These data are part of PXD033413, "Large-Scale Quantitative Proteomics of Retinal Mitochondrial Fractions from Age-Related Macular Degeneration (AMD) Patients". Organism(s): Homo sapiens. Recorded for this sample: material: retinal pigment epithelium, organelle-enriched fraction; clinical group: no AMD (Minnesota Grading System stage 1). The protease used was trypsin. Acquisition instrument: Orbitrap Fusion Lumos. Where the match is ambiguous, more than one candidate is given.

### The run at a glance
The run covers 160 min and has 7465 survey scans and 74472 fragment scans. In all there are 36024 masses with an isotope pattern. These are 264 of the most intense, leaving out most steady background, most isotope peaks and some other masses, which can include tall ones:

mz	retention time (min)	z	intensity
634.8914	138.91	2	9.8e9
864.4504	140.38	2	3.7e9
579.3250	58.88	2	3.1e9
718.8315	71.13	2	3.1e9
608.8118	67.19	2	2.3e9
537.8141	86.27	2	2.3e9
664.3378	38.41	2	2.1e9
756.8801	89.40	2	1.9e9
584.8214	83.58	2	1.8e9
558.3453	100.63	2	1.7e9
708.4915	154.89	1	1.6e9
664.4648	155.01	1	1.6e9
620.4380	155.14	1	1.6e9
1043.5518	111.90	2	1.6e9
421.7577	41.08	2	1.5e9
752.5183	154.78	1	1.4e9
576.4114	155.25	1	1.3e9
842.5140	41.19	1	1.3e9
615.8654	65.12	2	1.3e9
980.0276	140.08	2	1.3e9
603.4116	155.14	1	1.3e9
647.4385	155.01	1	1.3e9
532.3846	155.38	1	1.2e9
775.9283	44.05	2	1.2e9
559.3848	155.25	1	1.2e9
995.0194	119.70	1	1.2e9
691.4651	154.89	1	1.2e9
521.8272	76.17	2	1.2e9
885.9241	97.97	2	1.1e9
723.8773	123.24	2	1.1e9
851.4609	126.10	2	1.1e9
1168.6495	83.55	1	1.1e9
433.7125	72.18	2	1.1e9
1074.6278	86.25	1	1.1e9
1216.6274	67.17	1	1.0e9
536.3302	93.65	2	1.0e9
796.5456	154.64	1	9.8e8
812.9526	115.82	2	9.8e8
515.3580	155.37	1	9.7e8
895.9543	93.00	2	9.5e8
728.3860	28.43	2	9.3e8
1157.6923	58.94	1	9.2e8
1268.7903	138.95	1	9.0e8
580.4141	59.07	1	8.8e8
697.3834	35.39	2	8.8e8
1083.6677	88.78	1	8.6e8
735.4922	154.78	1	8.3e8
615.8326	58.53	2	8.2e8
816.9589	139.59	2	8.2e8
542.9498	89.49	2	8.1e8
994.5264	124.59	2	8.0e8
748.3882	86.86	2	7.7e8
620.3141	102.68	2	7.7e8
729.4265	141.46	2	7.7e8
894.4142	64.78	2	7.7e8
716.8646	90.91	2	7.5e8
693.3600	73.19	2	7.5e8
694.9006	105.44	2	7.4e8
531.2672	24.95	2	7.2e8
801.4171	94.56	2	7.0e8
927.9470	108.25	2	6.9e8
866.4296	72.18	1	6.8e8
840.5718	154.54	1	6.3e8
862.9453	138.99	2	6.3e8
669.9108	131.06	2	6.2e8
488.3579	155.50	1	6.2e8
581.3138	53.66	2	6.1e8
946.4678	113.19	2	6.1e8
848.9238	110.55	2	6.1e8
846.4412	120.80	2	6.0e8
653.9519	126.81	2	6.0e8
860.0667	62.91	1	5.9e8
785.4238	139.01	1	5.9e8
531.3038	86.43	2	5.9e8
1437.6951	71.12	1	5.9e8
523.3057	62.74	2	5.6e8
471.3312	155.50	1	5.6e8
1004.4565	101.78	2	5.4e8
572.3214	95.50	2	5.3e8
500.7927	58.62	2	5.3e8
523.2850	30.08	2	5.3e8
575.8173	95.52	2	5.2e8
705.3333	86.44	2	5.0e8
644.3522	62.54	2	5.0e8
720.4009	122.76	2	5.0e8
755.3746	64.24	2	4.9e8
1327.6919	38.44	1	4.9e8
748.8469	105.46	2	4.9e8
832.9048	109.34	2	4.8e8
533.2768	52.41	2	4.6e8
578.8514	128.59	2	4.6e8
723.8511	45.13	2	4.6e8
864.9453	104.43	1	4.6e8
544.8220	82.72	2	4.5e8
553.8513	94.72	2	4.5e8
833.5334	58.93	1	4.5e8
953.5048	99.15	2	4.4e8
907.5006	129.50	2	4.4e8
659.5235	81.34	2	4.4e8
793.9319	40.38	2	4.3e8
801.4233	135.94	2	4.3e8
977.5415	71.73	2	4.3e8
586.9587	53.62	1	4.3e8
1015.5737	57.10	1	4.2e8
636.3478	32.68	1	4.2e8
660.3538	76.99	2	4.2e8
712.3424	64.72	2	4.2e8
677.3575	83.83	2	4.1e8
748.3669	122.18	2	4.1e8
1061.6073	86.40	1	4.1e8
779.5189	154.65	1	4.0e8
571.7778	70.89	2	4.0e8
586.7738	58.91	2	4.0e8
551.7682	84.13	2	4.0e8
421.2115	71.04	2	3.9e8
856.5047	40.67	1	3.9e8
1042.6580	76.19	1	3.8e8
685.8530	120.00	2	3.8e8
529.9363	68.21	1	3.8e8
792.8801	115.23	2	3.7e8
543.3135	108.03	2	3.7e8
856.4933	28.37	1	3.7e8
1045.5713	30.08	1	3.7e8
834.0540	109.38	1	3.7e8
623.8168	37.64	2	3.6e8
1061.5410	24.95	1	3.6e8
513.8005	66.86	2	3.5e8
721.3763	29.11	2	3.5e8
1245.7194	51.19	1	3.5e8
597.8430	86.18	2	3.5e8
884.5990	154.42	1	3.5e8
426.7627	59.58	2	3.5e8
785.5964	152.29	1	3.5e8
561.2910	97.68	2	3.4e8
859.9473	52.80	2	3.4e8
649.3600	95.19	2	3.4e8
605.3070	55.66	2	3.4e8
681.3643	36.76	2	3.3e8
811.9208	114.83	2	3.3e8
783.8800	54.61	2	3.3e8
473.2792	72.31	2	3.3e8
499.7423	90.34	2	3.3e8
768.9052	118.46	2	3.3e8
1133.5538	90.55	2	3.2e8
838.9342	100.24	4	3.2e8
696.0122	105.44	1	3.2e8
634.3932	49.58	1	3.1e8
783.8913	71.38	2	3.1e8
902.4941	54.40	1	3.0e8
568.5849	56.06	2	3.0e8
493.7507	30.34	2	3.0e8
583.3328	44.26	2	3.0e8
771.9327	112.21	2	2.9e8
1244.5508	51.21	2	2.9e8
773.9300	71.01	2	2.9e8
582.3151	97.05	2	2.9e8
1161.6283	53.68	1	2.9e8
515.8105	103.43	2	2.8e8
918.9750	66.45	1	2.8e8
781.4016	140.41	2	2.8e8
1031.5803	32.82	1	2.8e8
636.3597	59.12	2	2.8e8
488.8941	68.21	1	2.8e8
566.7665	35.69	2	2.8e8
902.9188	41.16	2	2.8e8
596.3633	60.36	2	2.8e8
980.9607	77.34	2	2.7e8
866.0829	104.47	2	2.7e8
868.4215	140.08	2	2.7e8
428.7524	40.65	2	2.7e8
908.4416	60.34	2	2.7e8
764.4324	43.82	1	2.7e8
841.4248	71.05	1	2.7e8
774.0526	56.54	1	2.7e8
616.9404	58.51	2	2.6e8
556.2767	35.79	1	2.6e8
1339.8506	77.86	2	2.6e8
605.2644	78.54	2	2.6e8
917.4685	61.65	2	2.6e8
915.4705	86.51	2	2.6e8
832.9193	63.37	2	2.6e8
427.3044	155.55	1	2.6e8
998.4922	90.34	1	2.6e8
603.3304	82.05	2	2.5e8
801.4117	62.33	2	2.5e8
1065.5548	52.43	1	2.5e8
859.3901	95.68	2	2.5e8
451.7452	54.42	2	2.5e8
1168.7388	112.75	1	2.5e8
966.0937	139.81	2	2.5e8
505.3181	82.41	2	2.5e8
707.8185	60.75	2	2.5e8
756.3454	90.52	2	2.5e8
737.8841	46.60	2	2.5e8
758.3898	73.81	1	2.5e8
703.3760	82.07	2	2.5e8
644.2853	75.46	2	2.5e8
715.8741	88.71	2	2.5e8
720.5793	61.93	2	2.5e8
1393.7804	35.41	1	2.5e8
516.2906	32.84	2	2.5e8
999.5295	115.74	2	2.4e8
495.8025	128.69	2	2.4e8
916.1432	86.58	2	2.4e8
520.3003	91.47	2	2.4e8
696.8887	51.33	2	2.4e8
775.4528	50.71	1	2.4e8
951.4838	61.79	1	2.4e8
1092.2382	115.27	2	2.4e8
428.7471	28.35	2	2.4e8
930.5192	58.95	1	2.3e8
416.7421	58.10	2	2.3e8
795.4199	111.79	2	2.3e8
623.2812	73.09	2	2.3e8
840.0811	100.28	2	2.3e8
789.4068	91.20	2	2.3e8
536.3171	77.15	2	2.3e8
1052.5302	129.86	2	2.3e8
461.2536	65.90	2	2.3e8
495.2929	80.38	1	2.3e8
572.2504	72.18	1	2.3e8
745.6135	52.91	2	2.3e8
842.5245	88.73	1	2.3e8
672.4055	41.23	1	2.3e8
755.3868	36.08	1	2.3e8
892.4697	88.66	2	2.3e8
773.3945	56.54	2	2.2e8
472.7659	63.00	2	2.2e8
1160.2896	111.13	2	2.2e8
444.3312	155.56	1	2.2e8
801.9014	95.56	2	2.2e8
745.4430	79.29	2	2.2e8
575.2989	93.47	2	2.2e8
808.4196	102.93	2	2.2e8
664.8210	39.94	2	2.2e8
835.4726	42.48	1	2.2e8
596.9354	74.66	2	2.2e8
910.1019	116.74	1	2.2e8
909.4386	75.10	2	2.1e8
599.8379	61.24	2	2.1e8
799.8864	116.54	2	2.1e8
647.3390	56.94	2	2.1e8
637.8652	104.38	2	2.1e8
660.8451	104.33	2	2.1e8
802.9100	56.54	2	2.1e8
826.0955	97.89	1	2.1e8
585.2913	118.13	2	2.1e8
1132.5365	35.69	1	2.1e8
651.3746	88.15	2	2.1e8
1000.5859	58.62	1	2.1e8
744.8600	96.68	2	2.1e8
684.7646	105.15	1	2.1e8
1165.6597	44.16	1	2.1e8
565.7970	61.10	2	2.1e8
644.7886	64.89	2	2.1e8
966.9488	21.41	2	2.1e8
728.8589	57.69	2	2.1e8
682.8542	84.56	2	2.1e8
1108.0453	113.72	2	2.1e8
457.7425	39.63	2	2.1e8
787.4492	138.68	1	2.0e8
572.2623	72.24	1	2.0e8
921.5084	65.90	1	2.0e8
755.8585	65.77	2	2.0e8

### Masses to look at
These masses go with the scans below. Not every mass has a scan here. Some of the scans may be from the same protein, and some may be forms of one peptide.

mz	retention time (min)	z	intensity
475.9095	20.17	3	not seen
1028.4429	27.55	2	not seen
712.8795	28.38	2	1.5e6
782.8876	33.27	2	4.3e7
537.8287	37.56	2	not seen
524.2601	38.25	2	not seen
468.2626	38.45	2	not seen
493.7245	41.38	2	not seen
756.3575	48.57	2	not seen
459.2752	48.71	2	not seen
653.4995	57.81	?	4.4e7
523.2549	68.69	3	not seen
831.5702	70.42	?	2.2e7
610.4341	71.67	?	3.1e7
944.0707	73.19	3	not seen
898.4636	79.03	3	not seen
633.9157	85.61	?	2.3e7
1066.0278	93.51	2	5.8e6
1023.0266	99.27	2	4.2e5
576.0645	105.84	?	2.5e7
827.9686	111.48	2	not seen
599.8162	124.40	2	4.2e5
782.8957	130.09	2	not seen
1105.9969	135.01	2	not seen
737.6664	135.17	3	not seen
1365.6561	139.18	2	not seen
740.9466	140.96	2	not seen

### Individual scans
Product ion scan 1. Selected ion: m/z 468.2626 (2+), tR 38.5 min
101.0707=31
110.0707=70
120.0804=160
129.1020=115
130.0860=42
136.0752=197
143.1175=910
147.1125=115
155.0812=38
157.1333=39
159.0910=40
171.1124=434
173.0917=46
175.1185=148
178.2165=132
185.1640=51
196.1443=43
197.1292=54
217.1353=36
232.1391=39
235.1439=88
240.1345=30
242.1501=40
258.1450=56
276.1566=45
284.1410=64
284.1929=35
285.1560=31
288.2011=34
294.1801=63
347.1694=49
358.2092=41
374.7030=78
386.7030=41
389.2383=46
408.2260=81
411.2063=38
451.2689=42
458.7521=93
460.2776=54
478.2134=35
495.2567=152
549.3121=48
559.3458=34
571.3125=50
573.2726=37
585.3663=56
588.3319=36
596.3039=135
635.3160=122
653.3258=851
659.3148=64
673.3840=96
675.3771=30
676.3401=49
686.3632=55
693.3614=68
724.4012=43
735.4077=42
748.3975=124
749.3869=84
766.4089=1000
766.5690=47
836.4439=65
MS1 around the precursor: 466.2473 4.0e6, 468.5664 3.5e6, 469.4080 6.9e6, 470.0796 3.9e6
Suggested sequence: VYNGILEK
How sure: 0.90
Could also be: none close
Fragment ions: 129.1020 -> y1-H2O+; 130.0860 -> y1-NH3+; 136.0752 -> immonium Y; 147.1125 -> y1+; 235.1439 -> a2+; 258.1450 -> y2-H2O+; 276.1566 -> y2+; 389.2383 -> y3+; 559.3458 -> y5+; 673.3840 -> y6+; 836.4439 -> y7+

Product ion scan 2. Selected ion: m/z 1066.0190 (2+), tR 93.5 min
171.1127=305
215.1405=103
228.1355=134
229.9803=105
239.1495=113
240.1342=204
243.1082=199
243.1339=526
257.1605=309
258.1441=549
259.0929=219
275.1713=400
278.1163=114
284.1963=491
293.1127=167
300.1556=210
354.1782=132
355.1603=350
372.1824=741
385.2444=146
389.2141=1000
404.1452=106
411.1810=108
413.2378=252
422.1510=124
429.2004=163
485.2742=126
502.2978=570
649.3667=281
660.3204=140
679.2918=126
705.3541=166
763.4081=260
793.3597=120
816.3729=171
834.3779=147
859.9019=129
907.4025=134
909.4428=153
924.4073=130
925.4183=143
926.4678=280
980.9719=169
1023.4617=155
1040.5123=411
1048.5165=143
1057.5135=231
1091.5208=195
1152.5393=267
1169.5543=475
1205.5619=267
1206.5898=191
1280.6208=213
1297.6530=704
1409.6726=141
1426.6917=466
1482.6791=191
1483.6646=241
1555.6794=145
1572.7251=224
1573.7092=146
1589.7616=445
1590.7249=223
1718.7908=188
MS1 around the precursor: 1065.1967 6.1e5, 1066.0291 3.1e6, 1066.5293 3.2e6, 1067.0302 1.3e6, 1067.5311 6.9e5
Suggested sequence: GILEEYEKENYNFLNQK
How sure: 0.99
Could also be: none close
Fragment ions: 171.1127 -> b2+; 215.1405 -> int. LE-CO; 228.1355 -> int. LN; 243.1082 -> int. NQ; 243.1339 -> int. LE; 257.1605 -> y2-H2O+; 258.1441 -> y2-NH3+; 259.0929 -> int. EE; 275.1713 -> y2+; 284.1963 -> b3+; 293.1127 -> int. EY; 372.1824 -> y3-NH3+; 385.2444 -> a4+; 389.2141 -> y3+; 413.2378 -> b4+; 485.2742 -> y4-NH3+; 502.2978 -> y4+; 649.3667 -> y5+; 763.4081 -> y6+; 816.3729 -> b7-H2O+; 834.3779 -> b7+; 859.9019 -> y13++; 909.4428 -> y7-NH3+; 926.4678 -> y7+; 980.9719 -> y15++; 1040.5123 -> y8+; 1057.5135 -> precursor-NH3++; 1091.5208 -> b9+; 1152.5393 -> y9-NH3+; 1169.5543 -> y9+; 1205.5619 -> b10+; 1280.6208 -> y10-NH3+; 1297.6530 -> y10+; 1409.6726 -> y11-NH3+; 1426.6917 -> y11+; 1482.6791 -> b12+; 1572.7251 -> y12-NH3+; 1589.7616 -> y12+; 1718.7908 -> y13+

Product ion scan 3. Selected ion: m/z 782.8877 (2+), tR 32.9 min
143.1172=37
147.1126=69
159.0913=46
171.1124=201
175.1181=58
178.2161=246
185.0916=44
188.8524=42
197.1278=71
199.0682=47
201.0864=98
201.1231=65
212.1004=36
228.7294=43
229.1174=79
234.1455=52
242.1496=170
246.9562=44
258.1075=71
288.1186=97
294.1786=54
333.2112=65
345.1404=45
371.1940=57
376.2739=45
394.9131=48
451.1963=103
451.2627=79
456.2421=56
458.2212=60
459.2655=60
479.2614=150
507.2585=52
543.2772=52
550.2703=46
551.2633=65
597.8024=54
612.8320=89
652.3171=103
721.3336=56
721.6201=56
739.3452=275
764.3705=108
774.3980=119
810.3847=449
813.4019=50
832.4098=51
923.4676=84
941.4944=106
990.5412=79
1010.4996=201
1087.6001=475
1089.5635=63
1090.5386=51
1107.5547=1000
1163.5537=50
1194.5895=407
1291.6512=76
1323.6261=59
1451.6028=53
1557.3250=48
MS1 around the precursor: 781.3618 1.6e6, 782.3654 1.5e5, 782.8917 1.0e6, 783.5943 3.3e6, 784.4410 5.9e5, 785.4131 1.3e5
Suggested sequence: LGAESPSIASTSSTEK
How sure: 0.99
Could also be: none close
Fragment ions: 143.1172 -> a2+; 147.1126 -> y1+; 171.1124 -> b2+; 185.0916 -> int. SP; 201.0864 -> int. AE; 201.1231 -> int. SI; 242.1496 -> b3+; 258.1075 -> int. GAE; 288.1186 -> int. AES; 345.1404 -> int. GAES; 371.1940 -> b4+; 456.2421 -> int. PSIAS; 458.2212 -> b5+; 551.2633 -> y5+; 597.8024 -> y12++; 652.3171 -> y6+; 721.3336 -> y7-H2O+; 739.3452 -> y7+; 810.3847 -> y8+; 923.4676 -> y9+; 1010.4996 -> y10+; 1107.5547 -> y11+; 1194.5895 -> y12+; 1323.6261 -> y13+

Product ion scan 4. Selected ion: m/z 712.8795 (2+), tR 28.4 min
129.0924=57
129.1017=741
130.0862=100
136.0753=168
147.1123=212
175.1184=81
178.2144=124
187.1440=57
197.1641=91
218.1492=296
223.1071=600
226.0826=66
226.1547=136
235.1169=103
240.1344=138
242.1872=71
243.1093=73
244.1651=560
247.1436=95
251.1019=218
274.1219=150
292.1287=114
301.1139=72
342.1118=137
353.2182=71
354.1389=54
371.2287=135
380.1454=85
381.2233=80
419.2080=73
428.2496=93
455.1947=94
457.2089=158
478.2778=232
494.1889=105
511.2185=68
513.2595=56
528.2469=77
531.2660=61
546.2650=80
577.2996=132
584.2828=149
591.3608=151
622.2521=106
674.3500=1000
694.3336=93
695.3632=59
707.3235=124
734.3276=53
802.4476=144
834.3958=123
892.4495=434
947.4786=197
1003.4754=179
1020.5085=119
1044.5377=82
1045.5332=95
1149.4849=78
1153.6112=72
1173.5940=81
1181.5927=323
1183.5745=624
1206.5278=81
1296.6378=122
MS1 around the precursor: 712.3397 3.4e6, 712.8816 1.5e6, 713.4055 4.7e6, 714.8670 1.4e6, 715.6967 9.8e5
Suggested sequence: KIYQGEDLPHPK
How sure: 0.99
Could also be: none close
Fragment ions: 129.1017 -> y1-H2O+; 130.0862 -> y1-NH3+; 136.0753 -> immonium Y; 147.1123 -> y1+; 226.1547 -> y2-H2O+; 242.1872 -> b2+; 244.1651 -> y2+; 381.2233 -> y3+; 478.2778 -> y4+; 591.3608 -> y5+; 834.3958 -> b7+; 892.4495 -> y8+; 947.4786 -> b8+; 1003.4754 -> y9-NH3+; 1020.5085 -> y9+; 1044.5377 -> b9+; 1045.5332 -> b9+ isotope; 1181.5927 -> b10+; 1183.5745 -> y10+

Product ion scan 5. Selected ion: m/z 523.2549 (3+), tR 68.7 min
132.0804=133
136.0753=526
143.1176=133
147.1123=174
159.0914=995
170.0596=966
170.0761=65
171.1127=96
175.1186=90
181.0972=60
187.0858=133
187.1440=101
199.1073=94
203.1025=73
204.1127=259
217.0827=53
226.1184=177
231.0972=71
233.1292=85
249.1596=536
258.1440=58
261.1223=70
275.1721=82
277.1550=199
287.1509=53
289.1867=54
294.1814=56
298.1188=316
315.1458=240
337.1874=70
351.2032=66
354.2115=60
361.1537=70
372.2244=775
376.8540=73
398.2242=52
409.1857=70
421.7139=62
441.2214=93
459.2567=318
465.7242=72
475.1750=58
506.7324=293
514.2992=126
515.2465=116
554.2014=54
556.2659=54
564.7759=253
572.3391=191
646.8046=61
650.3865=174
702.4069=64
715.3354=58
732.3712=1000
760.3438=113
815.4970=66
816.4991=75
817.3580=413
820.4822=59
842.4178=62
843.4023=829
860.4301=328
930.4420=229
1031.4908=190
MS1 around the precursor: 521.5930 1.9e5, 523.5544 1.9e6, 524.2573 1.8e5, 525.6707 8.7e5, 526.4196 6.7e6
Suggested sequence: YIYPTIGGFDHER
How sure: 0.99
Could also be: none close
Fragment ions: 136.0753 -> immonium Y; 175.1186 -> y1+; 249.1596 -> a2+; 277.1550 -> b2+; 376.8540 -> y10+++; 409.1857 -> y7++; 441.2214 -> y3+; 465.7242 -> y8++; 556.2659 -> y10-NH3++; 564.7759 -> y10++; 760.3438 -> y6+; 817.3580 -> y7+; 930.4420 -> y8+; 1031.4908 -> y9+

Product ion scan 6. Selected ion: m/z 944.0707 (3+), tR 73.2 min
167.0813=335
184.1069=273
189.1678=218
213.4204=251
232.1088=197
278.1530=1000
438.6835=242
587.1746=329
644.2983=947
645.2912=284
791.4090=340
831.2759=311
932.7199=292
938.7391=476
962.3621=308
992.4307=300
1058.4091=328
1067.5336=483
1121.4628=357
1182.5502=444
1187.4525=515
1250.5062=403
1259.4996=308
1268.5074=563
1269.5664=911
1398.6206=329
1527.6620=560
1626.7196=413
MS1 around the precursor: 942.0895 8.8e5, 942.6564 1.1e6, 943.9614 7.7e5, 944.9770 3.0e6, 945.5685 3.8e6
Suggested sequence: QMDDDKDGGIEVEESDEFIREDMK
How sure: 0.90
Could also be: none close
Fragment ions: 232.1088 -> a2+; 278.1530 -> y2+; 587.1746 -> b5-H2O+; 791.4090 -> y6+; 831.2759 -> b7-NH3+; 962.3621 -> b9+; 1058.4091 -> b10-NH3+; 1067.5336 -> y8+; 1182.5502 -> y9+; 1187.4525 -> b11-NH3+; 1268.5074 -> b22-NH3++; 1269.5664 -> y10+; 1398.6206 -> y11+; 1527.6620 -> y12+; 1626.7196 -> y13+

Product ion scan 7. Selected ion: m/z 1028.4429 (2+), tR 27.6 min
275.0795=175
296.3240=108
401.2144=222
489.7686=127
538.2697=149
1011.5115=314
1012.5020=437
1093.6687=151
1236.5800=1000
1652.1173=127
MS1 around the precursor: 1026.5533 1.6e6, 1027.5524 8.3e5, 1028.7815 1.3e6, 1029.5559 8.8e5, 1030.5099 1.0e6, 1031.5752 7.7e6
Suggested sequence: NC[Carbamidomethyl]EQC[Carbamidomethyl]KPFYYQHPER
How sure: 0.90
Could also be: none close
Fragment ions: 275.0795 -> b2+; 401.2144 -> y3+; 538.2697 -> y4+; 1236.5800 -> y9+

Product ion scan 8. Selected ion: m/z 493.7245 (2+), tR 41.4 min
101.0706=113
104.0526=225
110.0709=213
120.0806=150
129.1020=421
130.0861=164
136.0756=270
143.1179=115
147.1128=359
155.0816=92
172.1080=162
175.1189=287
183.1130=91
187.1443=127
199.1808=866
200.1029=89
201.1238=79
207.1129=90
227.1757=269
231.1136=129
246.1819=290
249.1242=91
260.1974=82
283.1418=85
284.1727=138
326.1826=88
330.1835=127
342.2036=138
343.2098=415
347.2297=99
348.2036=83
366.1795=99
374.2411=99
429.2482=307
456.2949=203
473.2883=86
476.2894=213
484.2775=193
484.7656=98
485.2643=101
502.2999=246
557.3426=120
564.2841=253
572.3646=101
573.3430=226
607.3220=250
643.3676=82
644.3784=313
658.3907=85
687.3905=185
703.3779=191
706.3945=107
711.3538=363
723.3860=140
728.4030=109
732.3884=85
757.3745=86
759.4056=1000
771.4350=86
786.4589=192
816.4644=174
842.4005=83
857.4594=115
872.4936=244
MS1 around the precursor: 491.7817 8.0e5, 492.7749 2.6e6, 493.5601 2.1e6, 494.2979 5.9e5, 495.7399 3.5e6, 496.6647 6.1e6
Suggested sequence: GSMFSQAMK
How sure: 0.90
Could also be: none close
Fragment ions: 101.0706 -> immonium Q; 104.0526 -> immonium M; 120.0806 -> immonium F; 129.1020 -> y1-H2O+; 130.0861 -> y1-NH3+; 147.1128 -> y1+; 564.2841 -> y5+; 711.3538 -> y6+; 842.4005 -> y7+

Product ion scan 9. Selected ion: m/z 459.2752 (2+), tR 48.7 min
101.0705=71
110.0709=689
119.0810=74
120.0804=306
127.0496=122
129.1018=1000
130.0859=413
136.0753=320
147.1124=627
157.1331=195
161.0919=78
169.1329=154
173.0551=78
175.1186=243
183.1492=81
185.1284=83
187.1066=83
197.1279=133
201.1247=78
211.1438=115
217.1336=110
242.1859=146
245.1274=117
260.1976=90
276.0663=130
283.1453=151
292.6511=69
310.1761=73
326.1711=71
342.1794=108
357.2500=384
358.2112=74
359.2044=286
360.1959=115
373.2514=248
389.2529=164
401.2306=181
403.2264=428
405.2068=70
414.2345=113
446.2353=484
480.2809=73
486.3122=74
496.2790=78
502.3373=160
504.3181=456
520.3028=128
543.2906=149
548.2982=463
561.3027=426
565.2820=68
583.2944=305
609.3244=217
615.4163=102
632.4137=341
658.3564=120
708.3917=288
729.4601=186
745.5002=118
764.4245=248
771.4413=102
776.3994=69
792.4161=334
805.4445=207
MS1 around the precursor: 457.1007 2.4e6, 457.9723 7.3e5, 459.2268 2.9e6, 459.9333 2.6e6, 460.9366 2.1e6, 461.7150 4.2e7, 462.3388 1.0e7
Suggested sequence: GDLKFPLK
How sure: 0.99
Could also be: none close
Fragment ions: 120.0804 -> immonium F; 129.1018 -> y1-H2O+; 130.0859 -> y1-NH3+; 147.1124 -> y1+; 173.0551 -> b2+; 242.1859 -> y2-H2O+; 260.1976 -> y2+; 357.2500 -> y3+; 358.2112 -> int. FPL; 373.2514 -> y6++; 389.2529 -> int. LKF; 414.2345 -> b4+; 504.3181 -> y4+; 543.2906 -> b5-H2O+; 561.3027 -> b5+; 632.4137 -> y5+; 658.3564 -> b6+; 745.5002 -> y6+; 771.4413 -> b7+

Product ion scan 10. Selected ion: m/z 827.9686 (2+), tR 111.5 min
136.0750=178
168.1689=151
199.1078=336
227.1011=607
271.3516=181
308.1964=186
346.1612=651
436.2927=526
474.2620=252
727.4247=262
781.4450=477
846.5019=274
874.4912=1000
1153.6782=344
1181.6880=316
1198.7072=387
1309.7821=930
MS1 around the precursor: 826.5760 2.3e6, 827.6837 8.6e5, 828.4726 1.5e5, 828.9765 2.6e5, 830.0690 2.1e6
Suggested sequence: VRFPNLFPPLKPET
How sure: 0.90
Could also be: none close
Fragment ions: 199.1078 -> int. PE-CO; 227.1011 -> int. PE; 308.1964 -> int. PPL; 346.1612 -> y3+; 436.2927 -> int. PPLK; 474.2620 -> y4+; 727.4247 -> b6+; 781.4450 -> y7+; 846.5019 -> a7+; 874.4912 -> b7+; 1181.6880 -> b10+; 1309.7821 -> b11+

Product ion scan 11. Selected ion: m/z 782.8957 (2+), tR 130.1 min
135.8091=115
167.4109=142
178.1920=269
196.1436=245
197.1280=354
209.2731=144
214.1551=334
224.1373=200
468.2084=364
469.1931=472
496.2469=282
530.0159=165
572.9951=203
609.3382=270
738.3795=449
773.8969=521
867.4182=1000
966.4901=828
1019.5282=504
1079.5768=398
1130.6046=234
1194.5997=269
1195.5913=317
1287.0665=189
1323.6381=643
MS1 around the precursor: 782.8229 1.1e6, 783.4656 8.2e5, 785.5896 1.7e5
Suggested sequence: QLEDLVEELSFSR
How sure: 0.99
Could also be: none close
Fragment ions: 214.1551 -> a2+; 224.1373 -> b2-H2O+; 468.2084 -> b4-H2O+; 469.1931 -> b4-NH3+; 496.2469 -> y4+; 609.3382 -> y5+; 738.3795 -> y6+; 773.8969 -> precursor-H2O++; 867.4182 -> y7+; 966.4901 -> y8+; 1079.5768 -> y9+; 1194.5997 -> y10+; 1323.6381 -> y11+

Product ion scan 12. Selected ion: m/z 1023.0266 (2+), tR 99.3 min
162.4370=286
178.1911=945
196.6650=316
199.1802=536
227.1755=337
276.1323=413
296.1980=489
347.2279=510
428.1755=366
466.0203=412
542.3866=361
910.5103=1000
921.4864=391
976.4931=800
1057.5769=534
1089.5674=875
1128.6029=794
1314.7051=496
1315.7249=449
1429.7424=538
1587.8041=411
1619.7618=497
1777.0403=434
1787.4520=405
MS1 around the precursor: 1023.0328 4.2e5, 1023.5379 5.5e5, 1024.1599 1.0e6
Suggested sequence: LALC[Carbamidomethyl]SADSVAFPVLTHSTR
How sure: 0.90
Could also be: none close
Fragment ions: 910.5103 -> y8+; 1057.5769 -> y9+; 1128.6029 -> y10+; 1314.7051 -> y12+; 1429.7424 -> y13+; 1587.8041 -> y15+

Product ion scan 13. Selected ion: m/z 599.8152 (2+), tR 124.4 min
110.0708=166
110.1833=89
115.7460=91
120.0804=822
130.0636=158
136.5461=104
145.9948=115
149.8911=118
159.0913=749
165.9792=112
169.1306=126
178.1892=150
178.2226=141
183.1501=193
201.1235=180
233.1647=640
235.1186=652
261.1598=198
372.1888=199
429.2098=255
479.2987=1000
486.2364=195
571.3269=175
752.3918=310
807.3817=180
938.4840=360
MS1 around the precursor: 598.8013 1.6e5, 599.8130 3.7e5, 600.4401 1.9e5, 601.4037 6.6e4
Suggested sequence: LFWTGDPHLI
How sure: 0.70
Could also be: none close
Fragment ions: 110.0708 -> immonium H; 120.0804 -> immonium F; 159.0913 -> immonium W; 233.1647 -> a2+; 235.1186 -> int. PH; 261.1598 -> b2+; 479.2987 -> y4+; 752.3918 -> y7+; 938.4840 -> y8+

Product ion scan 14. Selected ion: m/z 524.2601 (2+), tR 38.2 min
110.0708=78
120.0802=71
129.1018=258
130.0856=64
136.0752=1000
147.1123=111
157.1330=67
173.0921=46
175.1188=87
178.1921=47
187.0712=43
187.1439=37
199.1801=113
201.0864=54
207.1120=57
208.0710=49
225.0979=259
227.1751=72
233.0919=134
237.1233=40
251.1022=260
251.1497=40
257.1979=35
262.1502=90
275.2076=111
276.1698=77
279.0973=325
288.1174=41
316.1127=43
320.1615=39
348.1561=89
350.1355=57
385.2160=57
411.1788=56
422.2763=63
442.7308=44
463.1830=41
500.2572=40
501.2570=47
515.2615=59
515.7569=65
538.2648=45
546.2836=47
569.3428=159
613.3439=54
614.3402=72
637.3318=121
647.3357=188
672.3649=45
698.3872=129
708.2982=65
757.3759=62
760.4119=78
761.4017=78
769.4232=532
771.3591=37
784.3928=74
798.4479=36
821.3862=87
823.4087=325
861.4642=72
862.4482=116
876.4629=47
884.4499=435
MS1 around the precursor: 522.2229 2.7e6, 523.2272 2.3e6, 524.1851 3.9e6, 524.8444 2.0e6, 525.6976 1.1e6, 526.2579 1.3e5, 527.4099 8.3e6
Suggested sequence: YDAEFFKK
How sure: 0.99
Could also be: none close
Fragment ions: 120.0802 -> immonium F; 129.1018 -> y1-H2O+; 130.0856 -> y1-NH3+; 136.0752 -> immonium Y; 147.1123 -> y1+; 173.0921 -> int. AE-CO; 187.0712 -> int. DA; 201.0864 -> int. AE; 251.1022 -> a2+; 257.1979 -> y2-H2O+; 275.2076 -> y2+; 276.1698 -> int. FK; 279.0973 -> b2+; 316.1127 -> int. DAE; 348.1561 -> int. AEF; 350.1355 -> b3+; 385.2160 -> y6++; 422.2763 -> y3+; 442.7308 -> y7++; 463.1830 -> int. DAEF; 569.3428 -> y4+; 698.3872 -> y5+; 769.4232 -> y6+; 884.4499 -> y7+

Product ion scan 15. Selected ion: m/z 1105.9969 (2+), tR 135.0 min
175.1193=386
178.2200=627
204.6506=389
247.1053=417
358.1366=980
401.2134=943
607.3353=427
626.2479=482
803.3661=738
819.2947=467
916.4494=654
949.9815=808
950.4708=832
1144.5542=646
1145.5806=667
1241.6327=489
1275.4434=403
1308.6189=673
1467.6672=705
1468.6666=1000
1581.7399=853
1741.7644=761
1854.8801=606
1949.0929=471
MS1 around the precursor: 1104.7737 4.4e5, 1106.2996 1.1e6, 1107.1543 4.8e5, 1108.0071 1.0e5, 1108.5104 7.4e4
Suggested sequence: NDQLC[Carbamidomethyl]LC[Carbamidomethyl]YDLLEC[Carbamidomethyl]LPER
How sure: 0.90
Could also be: none close
Fragment ions: 175.1193 -> y1+; 358.1366 -> b3+; 401.2134 -> y3+; 803.3661 -> y6+; 916.4494 -> y7+; 1144.5542 -> y9+; 1467.6672 -> y11+; 1468.6666 -> y11+ isotope

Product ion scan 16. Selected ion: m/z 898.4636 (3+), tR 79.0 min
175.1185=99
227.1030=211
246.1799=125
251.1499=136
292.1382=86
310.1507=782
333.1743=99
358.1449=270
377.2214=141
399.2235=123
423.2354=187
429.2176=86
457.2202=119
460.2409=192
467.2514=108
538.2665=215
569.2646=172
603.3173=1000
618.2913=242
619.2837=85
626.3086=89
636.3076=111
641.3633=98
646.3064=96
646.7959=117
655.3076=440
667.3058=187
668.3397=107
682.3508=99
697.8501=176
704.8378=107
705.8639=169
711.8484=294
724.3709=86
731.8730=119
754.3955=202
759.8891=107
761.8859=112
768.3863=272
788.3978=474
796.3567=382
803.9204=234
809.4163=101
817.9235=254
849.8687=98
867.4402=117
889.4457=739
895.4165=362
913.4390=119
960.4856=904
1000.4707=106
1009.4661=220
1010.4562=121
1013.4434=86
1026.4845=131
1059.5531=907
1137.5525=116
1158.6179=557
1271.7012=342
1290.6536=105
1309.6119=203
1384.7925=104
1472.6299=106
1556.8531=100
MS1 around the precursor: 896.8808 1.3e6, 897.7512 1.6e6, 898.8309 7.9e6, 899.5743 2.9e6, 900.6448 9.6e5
Suggested sequence: TAHLDEEVNKGDILVVATGQPEMVK
How sure: 0.99
Could also be: none close
Fragment ions: 227.1030 -> int. PE; 246.1799 -> y2+; 251.1499 -> int. HL; 292.1382 -> b3-H2O+; 310.1507 -> b3+; 358.1449 -> int. PEM; 377.2214 -> y3+; 399.2235 -> int. GDIL; 423.2354 -> b4+; 538.2665 -> b5+; 603.3173 -> y5+; 646.3064 -> b12-H2O++; 646.7959 -> b12-NH3++; 655.3076 -> b12++; 667.3058 -> b6+; 711.8484 -> b13++; 768.3863 -> b14++; 788.3978 -> y7+; 796.3567 -> b7+; 809.4163 -> b15-NH3++; 817.9235 -> b15++; 889.4457 -> y8+; 895.4165 -> b8+; 960.4856 -> y9+; 1009.4661 -> b9+; 1059.5531 -> y10+; 1137.5525 -> b10+; 1158.6179 -> y11+; 1271.7012 -> y12+; 1309.6119 -> b12+; 1384.7925 -> y13+; 1556.8531 -> y15+

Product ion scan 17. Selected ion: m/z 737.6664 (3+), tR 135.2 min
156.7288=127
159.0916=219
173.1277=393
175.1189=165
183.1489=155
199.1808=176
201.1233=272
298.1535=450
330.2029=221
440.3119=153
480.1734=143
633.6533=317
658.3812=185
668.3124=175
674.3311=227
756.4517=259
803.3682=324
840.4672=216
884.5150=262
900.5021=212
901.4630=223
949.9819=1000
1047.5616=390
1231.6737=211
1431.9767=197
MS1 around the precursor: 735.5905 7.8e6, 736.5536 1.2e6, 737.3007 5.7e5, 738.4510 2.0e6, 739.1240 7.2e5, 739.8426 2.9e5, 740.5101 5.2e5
Suggested sequence: NDQLC[Carbamidomethyl]LC[Carbamidomethyl]YDLLEC[Carbamidomethyl]LPER
How sure: 0.60
Could also be: none close
Fragment ions: 175.1189 -> y1+; 674.3311 -> y5+; 803.3682 -> y6+

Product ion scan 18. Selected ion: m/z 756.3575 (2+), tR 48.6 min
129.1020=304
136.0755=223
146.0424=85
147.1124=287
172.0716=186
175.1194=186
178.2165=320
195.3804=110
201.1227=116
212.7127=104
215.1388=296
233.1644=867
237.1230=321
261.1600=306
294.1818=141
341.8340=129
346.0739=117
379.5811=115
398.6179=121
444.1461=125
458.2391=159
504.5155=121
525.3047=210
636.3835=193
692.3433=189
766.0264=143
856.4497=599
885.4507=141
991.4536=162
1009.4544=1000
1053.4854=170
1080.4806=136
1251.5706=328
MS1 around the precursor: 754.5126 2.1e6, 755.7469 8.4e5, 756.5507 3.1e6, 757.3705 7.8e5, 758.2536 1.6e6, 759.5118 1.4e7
Suggested sequence: FLGNAPC[Carbamidomethyl]GHYTFK
How sure: 0.90
Could also be: none close
Fragment ions: 129.1020 -> y1-H2O+; 136.0755 -> immonium Y; 147.1124 -> y1+; 172.0716 -> int. GN; 233.1644 -> a2+; 261.1600 -> b2+; 294.1818 -> y2+; 991.4536 -> y8-H2O+; 1009.4544 -> y8+; 1080.4806 -> y9+; 1251.5706 -> y11+

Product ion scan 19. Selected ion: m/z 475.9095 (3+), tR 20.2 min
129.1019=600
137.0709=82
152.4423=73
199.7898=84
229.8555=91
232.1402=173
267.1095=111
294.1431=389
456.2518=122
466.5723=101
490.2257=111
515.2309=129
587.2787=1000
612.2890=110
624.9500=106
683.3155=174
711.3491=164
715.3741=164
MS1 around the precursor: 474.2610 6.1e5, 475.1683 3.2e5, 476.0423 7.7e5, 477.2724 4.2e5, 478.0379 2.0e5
Suggested sequence: M[Oxidation]KQE[Dehydrated]PVKPEEGR
How sure: 0.85
Could also be: none close
Fragment ions: 232.1402 -> y2+; 294.1431 -> y5++; 456.2518 -> y8++; 490.2257 -> y4+; 515.2309 -> b4+; 587.2787 -> y5+; 711.3491 -> b6+; 715.3741 -> y6+

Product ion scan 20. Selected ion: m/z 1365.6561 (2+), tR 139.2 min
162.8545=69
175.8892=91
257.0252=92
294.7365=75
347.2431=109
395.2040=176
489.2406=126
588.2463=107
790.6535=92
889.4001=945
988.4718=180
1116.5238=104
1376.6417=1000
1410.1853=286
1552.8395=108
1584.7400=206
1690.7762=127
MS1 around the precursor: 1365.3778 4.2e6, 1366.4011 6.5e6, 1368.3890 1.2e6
Suggested sequence: LLSYMGLDFNSLPYQVPTSDEGGAR
How sure: 0.90
Could also be: none close
Fragment ions: 489.2406 -> y5+; 889.4001 -> y9+; 988.4718 -> y10+; 1116.5238 -> y11+; 1376.6417 -> y13+

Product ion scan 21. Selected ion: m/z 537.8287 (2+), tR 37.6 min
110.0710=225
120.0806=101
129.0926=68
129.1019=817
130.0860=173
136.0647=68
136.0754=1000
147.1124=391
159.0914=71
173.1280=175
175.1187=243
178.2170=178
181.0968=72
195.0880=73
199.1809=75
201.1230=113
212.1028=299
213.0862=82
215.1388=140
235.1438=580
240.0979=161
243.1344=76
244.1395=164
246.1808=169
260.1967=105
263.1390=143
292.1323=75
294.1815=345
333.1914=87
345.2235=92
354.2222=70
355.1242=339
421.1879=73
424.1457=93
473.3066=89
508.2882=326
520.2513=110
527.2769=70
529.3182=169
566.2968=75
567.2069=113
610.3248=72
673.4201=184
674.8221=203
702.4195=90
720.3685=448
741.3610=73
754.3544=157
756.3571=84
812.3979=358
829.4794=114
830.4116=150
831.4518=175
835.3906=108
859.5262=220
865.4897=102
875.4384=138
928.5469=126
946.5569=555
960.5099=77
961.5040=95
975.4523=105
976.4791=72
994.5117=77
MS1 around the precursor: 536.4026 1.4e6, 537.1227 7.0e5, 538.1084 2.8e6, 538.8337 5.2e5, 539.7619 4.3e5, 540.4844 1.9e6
Suggested sequence: KSSVSLGGIVK
How sure: 0.99
Could also be: none close
Fragment ions: 129.1019 -> y1-H2O+; 130.0860 -> y1-NH3+; 147.1124 -> y1+; 246.1808 -> y2+; 473.3066 -> y5+; 529.3182 -> precursor-NH3++; 673.4201 -> y7+; 829.4794 -> b9+; 859.5262 -> y9+; 928.5469 -> b10+; 946.5569 -> y10+

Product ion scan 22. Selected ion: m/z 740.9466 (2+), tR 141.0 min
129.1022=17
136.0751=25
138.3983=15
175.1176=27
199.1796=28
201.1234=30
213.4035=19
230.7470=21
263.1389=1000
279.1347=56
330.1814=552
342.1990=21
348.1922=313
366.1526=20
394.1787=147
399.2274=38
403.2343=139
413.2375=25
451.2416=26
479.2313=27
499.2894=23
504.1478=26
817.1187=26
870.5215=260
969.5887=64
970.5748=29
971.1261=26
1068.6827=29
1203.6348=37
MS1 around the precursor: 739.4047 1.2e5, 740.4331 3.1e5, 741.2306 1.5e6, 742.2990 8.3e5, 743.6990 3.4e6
Suggested sequence: LLDAVVPFLPLQR
How sure: 0.90
Could also be: none close
Fragment ions: 175.1176 -> y1+; 199.1796 -> a2+; 342.1990 -> b3+; 399.2274 -> y3-NH3+; 413.2375 -> b4+; 870.5215 -> y7+; 969.5887 -> y8+

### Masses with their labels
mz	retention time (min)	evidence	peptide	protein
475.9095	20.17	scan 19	M[Oxidation]KQE[Dehydrated]PVKPEEGR	RHOA
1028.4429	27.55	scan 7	NC[Carbamidomethyl]EQC[Carbamidomethyl]KPFYYQHPER	LAMB1
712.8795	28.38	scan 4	KIYQGEDLPHPK	ATL3
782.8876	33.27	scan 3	LGAESPSIASTSSTEK	PKP4
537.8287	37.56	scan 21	KSSVSLGGIVK	RGS9
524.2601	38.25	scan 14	YDAEFFKK	NBAS
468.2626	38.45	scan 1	VYNGILEK	STIM2
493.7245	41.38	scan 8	GSMFSQAMK	AKAP10
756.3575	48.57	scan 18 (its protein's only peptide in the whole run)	FLGNAPC[Carbamidomethyl]GHYTFK	MRPL46 (rests on one peptide)
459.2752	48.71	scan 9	GDLKFPLK	NBAS
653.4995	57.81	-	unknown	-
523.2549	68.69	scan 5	YIYPTIGGFDHER	NBAS
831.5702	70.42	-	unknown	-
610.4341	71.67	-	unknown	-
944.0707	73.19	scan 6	QMDDDKDGGIEVEESDEFIREDMK	STIM2
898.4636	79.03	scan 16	TAHLDEEVNKGDILVVATGQPEMVK	MTHFD1
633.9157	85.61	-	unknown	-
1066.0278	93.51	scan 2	GILEEYEKENYNFLNQK	RGS9
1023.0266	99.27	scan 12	LALC[Carbamidomethyl]SADSVAFPVLTHSTR	GAPVD1
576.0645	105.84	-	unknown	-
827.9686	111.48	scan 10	VRFPNLFPPLKPET	DHRS3
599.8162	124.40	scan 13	LFWTGDPHLI (uncertain)	NBAS, if the peptide is right
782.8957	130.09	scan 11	QLEDLVEELSFSR	AKAP9
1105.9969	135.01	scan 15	NDQLC[Carbamidomethyl]LC[Carbamidomethyl]YDLLEC[Carbamidomethyl]LPER	NBAS
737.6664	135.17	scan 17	NDQLC[Carbamidomethyl]LC[Carbamidomethyl]YDLLEC[Carbamidomethyl]LPER (uncertain)	NBAS, if the peptide is right
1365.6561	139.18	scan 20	LLSYMGLDFNSLPYQVPTSDEGGAR	CALCOCO2
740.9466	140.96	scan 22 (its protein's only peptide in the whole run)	LLDAVVPFLPLQR	TOR2A (rests on one peptide)

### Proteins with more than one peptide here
- Scans 1 and 6: 2 peptides of Stromal interaction molecule 2 (STIM2, Q9P246). These scans cover residues 78-101 and 670-677 of its 746 residues.
- Scans 2 and 21: 2 peptides of Regulator of G-protein signaling 9 (RGS9, O75916). These scans cover residues 134-150 and 242-252 of its 674 residues.
- Scans 5, 9, 14 and 15: 4 peptides of NBAS subunit of NRZ tethering complex (NBAS, A2RRP1). These scans cover residues 712-719, 964-971, 1005-1021 and 1746-1758 of its 2371 residues. Scans 13 and 17 may belong here too.